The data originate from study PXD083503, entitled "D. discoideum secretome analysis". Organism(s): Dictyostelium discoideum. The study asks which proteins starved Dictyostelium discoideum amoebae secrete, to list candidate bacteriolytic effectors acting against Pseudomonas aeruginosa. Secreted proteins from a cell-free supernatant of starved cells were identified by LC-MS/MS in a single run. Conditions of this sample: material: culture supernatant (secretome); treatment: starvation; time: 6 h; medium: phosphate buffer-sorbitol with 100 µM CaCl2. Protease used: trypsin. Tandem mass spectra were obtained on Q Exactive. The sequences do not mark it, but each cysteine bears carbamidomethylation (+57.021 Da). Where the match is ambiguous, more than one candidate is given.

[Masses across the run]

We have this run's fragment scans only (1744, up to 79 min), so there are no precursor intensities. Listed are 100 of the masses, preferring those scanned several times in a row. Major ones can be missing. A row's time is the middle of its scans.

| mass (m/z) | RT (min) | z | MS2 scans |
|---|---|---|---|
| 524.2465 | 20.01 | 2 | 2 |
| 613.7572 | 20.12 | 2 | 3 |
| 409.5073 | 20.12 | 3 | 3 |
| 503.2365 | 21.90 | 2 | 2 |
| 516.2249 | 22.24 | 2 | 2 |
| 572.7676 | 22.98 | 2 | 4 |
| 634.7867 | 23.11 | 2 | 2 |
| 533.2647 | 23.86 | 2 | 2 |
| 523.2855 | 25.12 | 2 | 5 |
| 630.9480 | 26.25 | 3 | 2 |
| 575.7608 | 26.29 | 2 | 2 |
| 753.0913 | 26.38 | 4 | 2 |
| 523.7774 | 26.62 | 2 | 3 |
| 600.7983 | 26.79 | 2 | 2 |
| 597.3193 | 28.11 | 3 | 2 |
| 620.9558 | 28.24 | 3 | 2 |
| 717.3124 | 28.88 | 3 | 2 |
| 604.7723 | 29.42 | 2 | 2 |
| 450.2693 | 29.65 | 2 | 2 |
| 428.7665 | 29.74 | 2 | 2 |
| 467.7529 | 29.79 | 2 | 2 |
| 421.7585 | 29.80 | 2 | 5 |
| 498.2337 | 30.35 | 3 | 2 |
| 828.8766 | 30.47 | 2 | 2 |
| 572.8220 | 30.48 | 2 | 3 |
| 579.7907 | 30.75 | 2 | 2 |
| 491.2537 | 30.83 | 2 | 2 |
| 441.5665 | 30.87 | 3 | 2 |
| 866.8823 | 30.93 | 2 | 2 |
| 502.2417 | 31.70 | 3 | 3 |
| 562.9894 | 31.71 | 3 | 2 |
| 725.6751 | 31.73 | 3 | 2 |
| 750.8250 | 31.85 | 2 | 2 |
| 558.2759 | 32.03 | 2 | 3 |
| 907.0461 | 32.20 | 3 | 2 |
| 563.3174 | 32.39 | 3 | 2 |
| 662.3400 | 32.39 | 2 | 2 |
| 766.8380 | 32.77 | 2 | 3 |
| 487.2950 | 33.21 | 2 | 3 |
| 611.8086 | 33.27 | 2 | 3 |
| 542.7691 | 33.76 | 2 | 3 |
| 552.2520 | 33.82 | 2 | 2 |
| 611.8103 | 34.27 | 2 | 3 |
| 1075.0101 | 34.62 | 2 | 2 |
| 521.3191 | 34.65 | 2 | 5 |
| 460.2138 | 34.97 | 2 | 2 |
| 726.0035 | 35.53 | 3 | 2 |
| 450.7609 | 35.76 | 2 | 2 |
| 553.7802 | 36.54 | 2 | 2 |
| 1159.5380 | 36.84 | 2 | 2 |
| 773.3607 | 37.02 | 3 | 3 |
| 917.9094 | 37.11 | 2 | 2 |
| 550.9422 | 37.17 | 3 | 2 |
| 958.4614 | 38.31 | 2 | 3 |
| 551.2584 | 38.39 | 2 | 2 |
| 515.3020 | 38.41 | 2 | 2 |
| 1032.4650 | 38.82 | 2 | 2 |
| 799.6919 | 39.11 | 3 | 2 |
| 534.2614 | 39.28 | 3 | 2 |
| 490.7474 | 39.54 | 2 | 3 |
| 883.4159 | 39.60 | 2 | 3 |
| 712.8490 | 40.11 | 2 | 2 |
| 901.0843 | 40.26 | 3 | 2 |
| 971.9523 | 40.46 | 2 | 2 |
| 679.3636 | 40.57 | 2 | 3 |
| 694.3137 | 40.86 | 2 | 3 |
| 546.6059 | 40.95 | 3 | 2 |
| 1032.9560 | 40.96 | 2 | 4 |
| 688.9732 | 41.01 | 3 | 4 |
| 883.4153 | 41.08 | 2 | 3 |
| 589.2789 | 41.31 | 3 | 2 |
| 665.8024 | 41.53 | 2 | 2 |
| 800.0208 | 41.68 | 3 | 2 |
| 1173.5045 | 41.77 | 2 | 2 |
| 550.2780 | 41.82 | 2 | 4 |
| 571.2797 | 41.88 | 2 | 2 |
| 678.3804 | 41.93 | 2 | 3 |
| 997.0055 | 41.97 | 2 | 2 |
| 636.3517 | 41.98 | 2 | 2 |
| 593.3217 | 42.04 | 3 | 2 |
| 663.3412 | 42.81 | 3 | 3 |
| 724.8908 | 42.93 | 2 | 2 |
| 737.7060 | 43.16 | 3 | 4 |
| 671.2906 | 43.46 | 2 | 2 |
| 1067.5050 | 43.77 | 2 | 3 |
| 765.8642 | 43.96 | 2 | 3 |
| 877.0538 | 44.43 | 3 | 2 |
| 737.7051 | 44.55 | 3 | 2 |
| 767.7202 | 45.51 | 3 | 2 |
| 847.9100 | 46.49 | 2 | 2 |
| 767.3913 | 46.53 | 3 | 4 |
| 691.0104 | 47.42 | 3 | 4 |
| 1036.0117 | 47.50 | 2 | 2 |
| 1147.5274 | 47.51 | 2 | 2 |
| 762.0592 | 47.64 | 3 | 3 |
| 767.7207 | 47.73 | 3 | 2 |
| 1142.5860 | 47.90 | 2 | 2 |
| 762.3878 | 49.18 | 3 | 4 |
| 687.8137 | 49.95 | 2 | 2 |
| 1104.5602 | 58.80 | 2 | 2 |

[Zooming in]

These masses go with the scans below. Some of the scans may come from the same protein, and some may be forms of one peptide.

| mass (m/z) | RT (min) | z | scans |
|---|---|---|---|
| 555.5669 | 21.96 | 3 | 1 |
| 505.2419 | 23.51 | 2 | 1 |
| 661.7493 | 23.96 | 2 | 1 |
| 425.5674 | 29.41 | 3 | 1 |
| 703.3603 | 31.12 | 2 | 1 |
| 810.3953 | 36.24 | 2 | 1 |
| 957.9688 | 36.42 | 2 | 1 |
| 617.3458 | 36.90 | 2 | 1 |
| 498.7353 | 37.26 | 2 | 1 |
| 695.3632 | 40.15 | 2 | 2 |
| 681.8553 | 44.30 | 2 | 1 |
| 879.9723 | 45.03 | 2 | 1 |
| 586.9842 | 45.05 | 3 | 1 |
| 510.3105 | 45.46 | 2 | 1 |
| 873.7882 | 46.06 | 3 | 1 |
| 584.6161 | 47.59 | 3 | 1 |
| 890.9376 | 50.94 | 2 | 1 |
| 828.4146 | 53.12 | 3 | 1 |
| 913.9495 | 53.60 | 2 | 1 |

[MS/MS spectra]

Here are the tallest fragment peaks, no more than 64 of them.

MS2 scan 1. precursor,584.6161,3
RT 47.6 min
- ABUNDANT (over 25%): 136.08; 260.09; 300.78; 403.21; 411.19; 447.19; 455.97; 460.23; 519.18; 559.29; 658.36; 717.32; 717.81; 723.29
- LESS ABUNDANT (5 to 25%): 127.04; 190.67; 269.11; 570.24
Peptide candidates: unassigned

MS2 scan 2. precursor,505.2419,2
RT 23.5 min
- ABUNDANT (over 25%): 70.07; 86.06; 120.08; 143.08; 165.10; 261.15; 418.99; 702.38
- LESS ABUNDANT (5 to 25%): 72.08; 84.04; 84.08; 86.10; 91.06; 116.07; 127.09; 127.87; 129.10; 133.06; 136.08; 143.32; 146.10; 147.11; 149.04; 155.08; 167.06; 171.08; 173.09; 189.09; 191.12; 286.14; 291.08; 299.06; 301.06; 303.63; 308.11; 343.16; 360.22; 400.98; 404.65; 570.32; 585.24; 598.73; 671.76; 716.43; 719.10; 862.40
Peptide candidates:
1) FCDQVVNK - secure, 98%
From: Uncharacterized transmembrane protein DDB_G0281067 (DDB_G0281067, Q54UI0)
Fragment ions:
| m/z | ion |
|---|---|
| 72.08 | immonium V |
| 84.04 | immonium Q-NH3 |
| 84.08 | immonium K-NH3 |
| 120.08 | immonium F |
| 129.10 | y1-H2O |
| 147.11 | y1 |
| 261.15 | y2 |
| 308.11 | b2 |
| 343.16 | int(DQV) |
| 360.22 | y3 |
| 570.32 | y5-NH3 |
| 702.38 | y6 |
| 862.40 | y7 |

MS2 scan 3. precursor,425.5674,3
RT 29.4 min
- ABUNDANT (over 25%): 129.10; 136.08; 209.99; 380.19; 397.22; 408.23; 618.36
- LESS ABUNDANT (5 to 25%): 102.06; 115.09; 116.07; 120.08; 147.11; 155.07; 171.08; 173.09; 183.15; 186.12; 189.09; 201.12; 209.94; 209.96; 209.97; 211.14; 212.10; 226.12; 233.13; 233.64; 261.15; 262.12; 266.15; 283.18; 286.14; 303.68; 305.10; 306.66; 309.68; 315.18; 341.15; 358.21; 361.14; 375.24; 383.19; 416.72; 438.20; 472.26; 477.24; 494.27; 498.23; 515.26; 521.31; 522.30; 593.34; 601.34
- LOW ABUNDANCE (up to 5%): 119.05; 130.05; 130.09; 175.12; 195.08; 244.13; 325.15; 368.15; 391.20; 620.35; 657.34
Peptide candidates:
1) GKPNPYPIFNK - secure, 99%
From: Protein dcd1B (dcd1B, Q54CS6)
Fragment ions:
| m/z | ion |
|---|---|
| 120.08 | immonium F |
| 129.10 | y1-H2O |
| 130.09 | y1-NH3 |
| 136.08 | immonium Y |
| 147.11 | y1 |
| 183.15 | int(PI-CO) |
| 186.12 | b2 |
| 211.14 | int(PI) |
| 212.10 | int(PN) |
| 244.13 | y2-NH3 |
| 261.15 | y2 |
| 262.12 | int(FN) |
| 266.15 | b3-NH3 |
| 283.18 | b3 |
| 309.68 | y5++ |
| 358.21 | int(PIF) |
| 380.19 | b4-NH3 |
| 391.20 | y3-NH3 |
| 397.22 | b4 |
| 408.23 | y3 |
| 472.26 | int(PIFN) |
| 477.24 | b5-NH3 |
| 494.27 | b5 |
| 521.31 | y4 |
| 601.34 | y5-NH3 |
| 618.36 | y5 |
| 657.34 | b6 |

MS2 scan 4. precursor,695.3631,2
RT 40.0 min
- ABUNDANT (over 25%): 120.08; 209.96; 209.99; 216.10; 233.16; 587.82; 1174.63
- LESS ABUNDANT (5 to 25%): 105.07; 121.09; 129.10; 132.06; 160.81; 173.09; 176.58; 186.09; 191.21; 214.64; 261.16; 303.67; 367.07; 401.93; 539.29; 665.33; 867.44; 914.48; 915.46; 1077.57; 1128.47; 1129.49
Peptide candidates:
1) SQPPLFTQMVNK - probable, 90%
From: Trehalase (treh, Q54QZ5)
Fragment ions:
| m/z | ion |
|---|---|
| 120.08 | immonium F |
| 121.09 | immonium F 13C |
| 129.10 | y1-H2O |
| 216.10 | b2 |
| 261.16 | y2 |
| 539.29 | y9++ |
| 587.82 | y10++ |
| 867.44 | y7 |
| 1077.57 | y9 |
| 1174.63 | y10 |

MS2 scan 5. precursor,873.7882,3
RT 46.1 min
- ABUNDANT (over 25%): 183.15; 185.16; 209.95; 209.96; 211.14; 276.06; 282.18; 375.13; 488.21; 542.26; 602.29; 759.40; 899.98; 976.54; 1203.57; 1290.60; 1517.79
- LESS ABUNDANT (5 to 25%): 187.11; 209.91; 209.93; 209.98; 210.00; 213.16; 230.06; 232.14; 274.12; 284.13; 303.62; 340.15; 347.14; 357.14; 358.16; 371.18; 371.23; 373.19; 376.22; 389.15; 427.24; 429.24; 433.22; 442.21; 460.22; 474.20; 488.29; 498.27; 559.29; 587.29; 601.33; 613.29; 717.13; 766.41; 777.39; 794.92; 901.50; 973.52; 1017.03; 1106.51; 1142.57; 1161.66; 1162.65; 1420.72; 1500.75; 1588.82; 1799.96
Peptide candidates:
1) VLCDVSFPLAPGSDGKPIYQVTQK - secure, 99%
From: Uncharacterized transmembrane protein DDB_G0281067 (DDB_G0281067, Q54UI0)
Fragment ions:
| m/z | ion |
|---|---|
| 183.15 | int(PL-CO) |
| 185.16 | a2 |
| 187.11 | int(VS) |
| 211.14 | int(PL) |
| 213.16 | b2 |
| 274.12 | int(LC) |
| 276.06 | int(CD) |
| 282.18 | int(PLA) |
| 357.14 | int(PGSD) |
| 373.19 | b3 |
| 375.13 | int(CDV) |
| 376.22 | y3 |
| 389.15 | int(LCD) |
| 460.22 | a4 |
| 488.21 | b4 |
| 542.26 | int(PGSDGK) |
| 559.29 | a5 |
| 587.29 | b5 |
| 601.33 | int(PIYQV) |
| 759.40 | y14++ |
| 766.41 | y6 |
| 794.92 | y15++ |
| 899.98 | y17++ |
| 973.52 | y18++ |
| 976.54 | y8 |
| 1017.03 | y19++ |
| 1161.66 | y10 |
| 1500.75 | y14-NH3 |
| 1517.79 | y14 |
| 1588.82 | y15 |

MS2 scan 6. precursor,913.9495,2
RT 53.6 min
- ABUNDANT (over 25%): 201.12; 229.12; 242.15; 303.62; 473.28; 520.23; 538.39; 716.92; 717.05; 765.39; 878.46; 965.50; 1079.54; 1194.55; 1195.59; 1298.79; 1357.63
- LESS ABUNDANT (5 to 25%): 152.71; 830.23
Peptide candidates:
1) DILQYDNSIYEALNR - secure, 99%
From: Protein dcd1B (dcd1B, Q54CS6)
Fragment ions:
| m/z | ion |
|---|---|
| 201.12 | a2 |
| 229.12 | b2 |
| 242.15 | int(LQ) |
| 473.28 | y4 |
| 765.39 | y6 |
| 878.46 | y7 |
| 965.50 | y8 |
| 1079.54 | y9 |
| 1194.55 | y10 |
| 1357.63 | y11 |

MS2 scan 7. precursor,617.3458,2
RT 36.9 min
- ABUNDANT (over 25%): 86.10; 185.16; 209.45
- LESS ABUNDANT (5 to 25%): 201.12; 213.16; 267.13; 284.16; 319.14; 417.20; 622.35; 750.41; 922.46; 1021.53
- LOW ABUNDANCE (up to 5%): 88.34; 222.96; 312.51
Peptide candidates:
1) IVVGDGAGAVTFK - probable, 90%
From: Uncharacterized transmembrane protein DDB_G0281067 (DDB_G0281067, Q54UI0)
Fragment ions:
| m/z | ion |
|---|---|
| 86.10 | immonium L/I |
| 185.16 | a2 |
| 201.12 | int(VT) |
| 213.16 | b2 |
| 622.35 | y6 |
| 750.41 | y8 |
| 922.46 | y10 |
| 1021.53 | y11 |

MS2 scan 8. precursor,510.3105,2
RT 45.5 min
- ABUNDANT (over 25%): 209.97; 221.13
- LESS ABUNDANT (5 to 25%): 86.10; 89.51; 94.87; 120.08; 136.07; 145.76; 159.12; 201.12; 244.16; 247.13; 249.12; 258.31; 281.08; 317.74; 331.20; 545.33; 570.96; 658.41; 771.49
Peptide candidates:
1) TFLLTLSPK - secure, 99%
From: Alpha-mannosidase B (manB, Q54YF7)
Fragment ions:
| m/z | ion |
|---|---|
| 86.10 | immonium L/I |
| 120.08 | immonium F |
| 201.12 | int(LS) |
| 221.13 | a2 |
| 244.16 | y2 |
| 249.12 | b2 |
| 331.20 | y3 |
| 545.33 | y5 |
| 658.41 | y6 |
| 771.49 | y7 |

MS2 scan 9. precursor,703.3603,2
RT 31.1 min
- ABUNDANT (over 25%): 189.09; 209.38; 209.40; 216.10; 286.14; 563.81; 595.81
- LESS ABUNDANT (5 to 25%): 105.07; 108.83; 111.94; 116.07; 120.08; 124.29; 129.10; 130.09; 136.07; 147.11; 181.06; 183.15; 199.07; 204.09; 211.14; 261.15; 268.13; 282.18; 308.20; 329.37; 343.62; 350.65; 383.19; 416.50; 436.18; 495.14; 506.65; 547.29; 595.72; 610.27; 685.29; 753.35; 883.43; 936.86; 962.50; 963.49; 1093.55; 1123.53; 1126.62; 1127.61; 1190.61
Compared with scan 4, this peptide measures about 15.99 Da heavier. Shared peaks include scan 4's b2 and y2. Moved by the same mass, divided by the ion's charge: scan 4's y7 to 883.43, y9 to 1093.55, y9++ to 547.29, y10 to 1190.61, y10++ to 595.81.
Peptide candidates:
1) SQPPLFTQM(ox)VNK - probable, 90%
From: Trehalase (treh, Q54QZ5)
Fragment ions:
| m/z | ion |
|---|---|
| 120.08 | immonium F |
| 129.10 | y1-H2O |
| 130.09 | y1-NH3 |
| 147.11 | y1 |
| 199.07 | b2-NH3 |
| 216.10 | b2 |
| 261.15 | y2 |
| 308.20 | int(PPL) |
| 547.29 | y9++ |
| 563.81 | y10-CH4SO++ |
| 595.81 | y10++ |
| 883.43 | y7 |
| 1093.55 | y9 |
| 1126.62 | y10-CH4SO |
| 1190.61 | y10 |

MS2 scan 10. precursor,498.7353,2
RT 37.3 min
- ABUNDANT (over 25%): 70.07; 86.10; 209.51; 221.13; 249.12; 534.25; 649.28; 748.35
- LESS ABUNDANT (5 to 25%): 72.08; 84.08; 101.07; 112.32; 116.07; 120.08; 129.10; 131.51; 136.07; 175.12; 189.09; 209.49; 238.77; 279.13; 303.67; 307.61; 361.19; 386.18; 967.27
Peptide candidates:
1) TFVDMPMR - secure, 99%
From: Trehalase (treh, Q54QZ5)
Fragment ions:
| m/z | ion |
|---|---|
| 70.07 | immonium P |
| 72.08 | immonium V |
| 120.08 | immonium F |
| 175.12 | y1 |
| 221.13 | a2 |
| 249.12 | b2 |
| 386.18 | y3-NH3 |
| 534.25 | y4 |
| 649.28 | y5 |
| 748.35 | y6 |

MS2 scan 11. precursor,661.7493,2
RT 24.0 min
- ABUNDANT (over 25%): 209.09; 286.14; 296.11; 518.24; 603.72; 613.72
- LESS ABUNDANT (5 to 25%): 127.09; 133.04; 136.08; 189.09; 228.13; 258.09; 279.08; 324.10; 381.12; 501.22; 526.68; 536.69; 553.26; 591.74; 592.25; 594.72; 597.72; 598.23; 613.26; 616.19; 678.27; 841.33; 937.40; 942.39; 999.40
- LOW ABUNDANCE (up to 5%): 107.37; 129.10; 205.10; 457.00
Peptide candidates:
1) CYGTYCPCNK - secure, 99%
From: Uncharacterized protein DDB_G0284671 (DDB_G0284671, Q54PA8)
Fragment ions:
| m/z | ion |
|---|---|
| 129.10 | y1-H2O |
| 133.04 | a1 |
| 136.08 | immonium Y |
| 296.11 | a2 |
| 324.10 | b2 |
| 381.12 | b3 |
| 501.22 | y4-NH3 |
| 518.24 | y4 |
| 678.27 | y5 |
| 841.33 | y6 |
| 942.39 | y7 |
| 999.40 | y8 |

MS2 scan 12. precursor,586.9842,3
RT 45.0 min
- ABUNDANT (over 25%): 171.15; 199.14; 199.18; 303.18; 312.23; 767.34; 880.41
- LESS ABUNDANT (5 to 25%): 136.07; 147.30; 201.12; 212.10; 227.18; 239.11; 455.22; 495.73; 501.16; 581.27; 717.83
Peptide candidates:
1) VVLLPAGTQLGEYDQR - probable, 90%
From: Uncharacterized transmembrane protein DDB_G0281067 (DDB_G0281067, Q54UI0)
Fragment ions:
| m/z | ion |
|---|---|
| 136.07 | immonium Y |
| 171.15 | a2 |
| 199.14 | b2 |
| 199.18 | int(LL-CO) |
| 227.18 | int(LL) |
| 303.18 | y2 |
| 312.23 | b3 |
| 455.22 | int(PAGTQ) |
| 495.73 | y8-H2O++ |
| 581.27 | y4 |
| 767.34 | y6 |
| 880.41 | y7 |

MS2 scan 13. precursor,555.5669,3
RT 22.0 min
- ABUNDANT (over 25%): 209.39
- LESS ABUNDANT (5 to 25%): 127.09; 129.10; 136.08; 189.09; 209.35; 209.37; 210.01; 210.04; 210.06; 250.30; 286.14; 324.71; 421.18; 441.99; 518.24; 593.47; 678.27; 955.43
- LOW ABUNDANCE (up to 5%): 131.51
Peptide candidates:
1) VDKCYGTYCPCNK - probable, 90%
From: Uncharacterized protein DDB_G0284671 (DDB_G0284671, Q54PA8)
Fragment ions:
| m/z | ion |
|---|---|
| 129.10 | y1-H2O |
| 136.08 | immonium Y |
| 421.18 | y3 |
| 518.24 | y4 |
| 678.27 | y5 |

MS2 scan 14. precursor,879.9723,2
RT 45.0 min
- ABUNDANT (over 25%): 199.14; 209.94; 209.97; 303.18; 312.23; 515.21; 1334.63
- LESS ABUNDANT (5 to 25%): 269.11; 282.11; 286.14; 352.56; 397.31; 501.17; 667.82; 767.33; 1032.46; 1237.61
The same neutral mass as scan 12, in a different charge state and at about the same time. The peaks in common include that scan's b2, b3, y2 and y6.
Peptide candidates:
1) VVLLPAGTQLGEYDQR - probable, 90%
From: Uncharacterized transmembrane protein DDB_G0281067 (DDB_G0281067, Q54UI0)
Fragment ions:
| m/z | ion |
|---|---|
| 199.14 | b2 |
| 303.18 | y2 |
| 312.23 | b3 |
| 667.82 | y12++ |
| 767.33 | y6 |
| 1334.63 | y12 |

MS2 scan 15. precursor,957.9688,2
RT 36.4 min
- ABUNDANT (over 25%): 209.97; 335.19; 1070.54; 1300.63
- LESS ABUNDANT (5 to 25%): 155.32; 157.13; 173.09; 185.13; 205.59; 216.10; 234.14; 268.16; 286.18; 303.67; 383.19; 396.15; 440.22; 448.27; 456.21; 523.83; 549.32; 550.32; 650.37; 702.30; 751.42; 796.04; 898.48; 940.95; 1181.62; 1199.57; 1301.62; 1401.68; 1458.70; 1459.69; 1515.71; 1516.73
Peptide candidates:
1) LATNGGTTEGDFTTTLTSK - secure, 99%
From: Uncharacterized transmembrane protein DDB_G0281067 (DDB_G0281067, Q54UI0)
Fragment ions:
| m/z | ion |
|---|---|
| 157.13 | a2 |
| 173.09 | int(AT) |
| 185.13 | b2 |
| 216.10 | int(TN) |
| 234.14 | y2 |
| 268.16 | b3-H2O |
| 286.18 | b3 |
| 335.19 | y3 |
| 383.19 | b4-NH3 |
| 440.22 | b5-NH3 |
| 448.27 | y4 |
| 549.32 | y5 |
| 650.37 | y6 |
| 751.42 | y7 |
| 898.48 | y8 |
| 1070.54 | y10 |
| 1199.57 | y11 |
| 1300.63 | y12 |
| 1401.68 | y13 |
| 1458.70 | y14 |
| 1515.71 | y15 |

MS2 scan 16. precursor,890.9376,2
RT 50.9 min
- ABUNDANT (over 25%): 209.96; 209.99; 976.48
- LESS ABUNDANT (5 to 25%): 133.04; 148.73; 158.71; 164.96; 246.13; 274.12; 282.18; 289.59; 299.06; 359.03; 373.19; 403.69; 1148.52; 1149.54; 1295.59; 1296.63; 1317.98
Peptide candidates:
1) VLCIFGDPNFSNEIR - probable, 90%
From: Alpha-mannosidase B (manB, Q54YF7)
Fragment ions:
| m/z | ion |
|---|---|
| 133.04 | immonium C(cam) |
| 373.19 | b3 |
| 976.48 | y8 |
| 1148.52 | y10 |
| 1295.59 | y11 |

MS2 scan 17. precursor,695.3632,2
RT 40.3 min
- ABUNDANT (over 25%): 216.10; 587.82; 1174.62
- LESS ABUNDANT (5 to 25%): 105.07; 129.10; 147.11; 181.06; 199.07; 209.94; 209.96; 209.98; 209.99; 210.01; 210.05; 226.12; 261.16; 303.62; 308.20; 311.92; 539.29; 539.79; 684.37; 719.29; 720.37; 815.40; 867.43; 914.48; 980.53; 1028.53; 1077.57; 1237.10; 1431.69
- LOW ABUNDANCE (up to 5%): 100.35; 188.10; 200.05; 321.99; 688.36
The same precursor as scan 4 and at about the same time. The peaks in common include scan 4's b2, y2, y7, y9, y9++, y10 and y10++.
Peptide candidates:
1) SQPPLFTQMVNK - secure, 99%
From: Trehalase (treh, Q54QZ5)
Fragment ions:
| m/z | ion |
|---|---|
| 129.10 | y1-H2O |
| 147.11 | y1 |
| 188.10 | a2 |
| 199.07 | b2-NH3 |
| 216.10 | b2 |
| 226.12 | int(QP) |
| 261.16 | y2 |
| 308.20 | int(PPL) |
| 539.29 | y9++ |
| 587.82 | y10++ |
| 684.37 | int(PPLFTQ) |
| 720.37 | y6 |
| 867.43 | y7 |
| 980.53 | y8 |
| 1077.57 | y9 |
| 1174.62 | y10 |

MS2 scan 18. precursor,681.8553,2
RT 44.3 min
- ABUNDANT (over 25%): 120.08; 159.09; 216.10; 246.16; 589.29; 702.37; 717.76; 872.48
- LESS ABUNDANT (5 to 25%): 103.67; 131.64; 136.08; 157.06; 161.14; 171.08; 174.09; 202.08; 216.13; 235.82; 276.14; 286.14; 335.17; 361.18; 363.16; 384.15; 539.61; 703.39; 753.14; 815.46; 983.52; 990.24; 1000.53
Peptide candidates:
1) SGAFQGILIDDAR - secure, 99%
From: Carboxylic ester hydrolase (DDB_G0279717, Q54WD8)
Fragment ions:
| m/z | ion |
|---|---|
| 120.08 | immonium F |
| 216.10 | b3 |
| 246.16 | y2 |
| 276.14 | int(FQ) |
| 335.17 | a4 |
| 361.18 | y3 |
| 363.16 | b4 |
| 589.29 | y5 |
| 702.37 | y6 |
| 815.46 | y7 |
| 872.48 | y8 |
| 983.52 | y9-NH3 |
| 1000.53 | y9 |

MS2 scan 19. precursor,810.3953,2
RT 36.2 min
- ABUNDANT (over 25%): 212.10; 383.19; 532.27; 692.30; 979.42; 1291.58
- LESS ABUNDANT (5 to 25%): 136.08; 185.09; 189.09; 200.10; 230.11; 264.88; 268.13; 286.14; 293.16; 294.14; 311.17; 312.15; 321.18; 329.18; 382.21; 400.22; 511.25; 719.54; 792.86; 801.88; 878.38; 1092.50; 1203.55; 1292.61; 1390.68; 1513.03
Peptide candidates:
1) QTVAQITWCPNSSK - secure, 99%
From: Uncharacterized transmembrane protein DDB_G0281067 (DDB_G0281067, Q54UI0)
Fragment ions:
| m/z | ion |
|---|---|
| 200.10 | int(AQ) |
| 212.10 | b2-H2O |
| 230.11 | b2 |
| 311.17 | b3-H2O |
| 312.15 | b3-NH3 |
| 321.18 | y3 |
| 329.18 | b3 |
| 382.21 | b4-H2O |
| 383.19 | b4-NH3 |
| 400.22 | b4 |
| 511.25 | b5-NH3 |
| 532.27 | y5 |
| 692.30 | y6 |
| 801.88 | p-NH3++ |
| 878.38 | y7 |
| 979.42 | y8 |
| 1092.50 | y9 |
| 1203.55 | y10-NH3 |
| 1291.58 | y11 |
| 1390.68 | y12 |

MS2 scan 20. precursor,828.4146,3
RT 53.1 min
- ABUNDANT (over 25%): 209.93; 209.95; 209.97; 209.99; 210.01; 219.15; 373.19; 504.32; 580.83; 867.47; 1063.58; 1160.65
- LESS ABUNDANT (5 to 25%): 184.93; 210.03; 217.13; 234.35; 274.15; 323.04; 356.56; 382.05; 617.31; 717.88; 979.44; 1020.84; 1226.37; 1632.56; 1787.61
Peptide candidates:
1) VFDDETPFPGFAPPVPEHPLFK - uncertain, 60%
From: Protein dcd1B (dcd1B, Q54CS6), if the peptide is right
Fragment ions:
| m/z | ion |
|---|---|
| 219.15 | a2 |
| 373.19 | int(PGFA) |
| 504.32 | y4 |
| 580.83 | y10++ |
| 617.31 | int(PFPGFA) |
| 867.47 | y7 |
| 1160.65 | y10 |

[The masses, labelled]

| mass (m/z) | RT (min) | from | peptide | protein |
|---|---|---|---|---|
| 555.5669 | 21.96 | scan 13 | VDKCYGTYCPCNK | DDB_G0284671 |
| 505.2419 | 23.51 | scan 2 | FCDQVVNK | DDB_G0281067 |
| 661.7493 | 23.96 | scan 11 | CYGTYCPCNK | DDB_G0284671 |
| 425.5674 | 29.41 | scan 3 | GKPNPYPIFNK | dcd1B |
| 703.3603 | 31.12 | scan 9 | SQPPLFTQM(ox)VNK | treh |
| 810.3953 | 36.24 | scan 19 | QTVAQITWCPNSSK | DDB_G0281067 |
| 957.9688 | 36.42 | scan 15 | LATNGGTTEGDFTTTLTSK | DDB_G0281067 |
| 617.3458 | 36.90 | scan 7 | IVVGDGAGAVTFK | DDB_G0281067 |
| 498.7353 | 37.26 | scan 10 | TFVDMPMR | treh |
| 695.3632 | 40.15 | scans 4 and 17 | SQPPLFTQMVNK | treh |
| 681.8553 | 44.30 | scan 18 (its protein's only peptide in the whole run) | SGAFQGILIDDAR | Carboxylic ester hydrolase (Q54WD8) (rests on one peptide) |
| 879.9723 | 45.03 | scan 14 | VVLLPAGTQLGEYDQR | DDB_G0281067 |
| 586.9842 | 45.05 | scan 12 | VVLLPAGTQLGEYDQR | DDB_G0281067 |
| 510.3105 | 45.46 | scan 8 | TFLLTLSPK | manB |
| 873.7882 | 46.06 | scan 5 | VLCDVSFPLAPGSDGKPIYQVTQK | DDB_G0281067 |
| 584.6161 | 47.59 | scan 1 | unknown | - |
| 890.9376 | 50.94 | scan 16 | VLCIFGDPNFSNEIR | manB |
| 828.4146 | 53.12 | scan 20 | VFDDETPFPGFAPPVPEHPLFK (uncertain) | dcd1B, if the peptide is right |
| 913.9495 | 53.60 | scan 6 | DILQYDNSIYEALNR | dcd1B |

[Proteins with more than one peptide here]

- Scans 2, 5, 7, 12, 14, 15 and 19: 6 peptides of Uncharacterized transmembrane protein DDB_G0281067 (DDB_G0281067, Q54UI0). These scans cover residues 46-59, 67-98, 176-199 and 228-251 of its 300 residues.
- Scans 3 and 6: 2 peptides of Protein dcd1B (dcd1B, Q54CS6). These scans cover residues 58-68 and 300-314 of its 500 residues. Scan 20 may belong here too.
- Scans 4, 9, 10 and 17: 2 peptides of Trehalase (treh, Q54QZ5). These scans cover residues 74-81 and 244-255 of its 594 residues.
- Scans 8 and 16: 2 peptides of Alpha-mannosidase B (manB, Q54YF7). These scans cover residues 872-886 and 1026-1034 of its 1035 residues.
- Scans 11 and 13: 2 peptides of Uncharacterized protein DDB_G0284671 (DDB_G0284671, Q54PA8). These scans cover residues 285-297 of its 305 residues.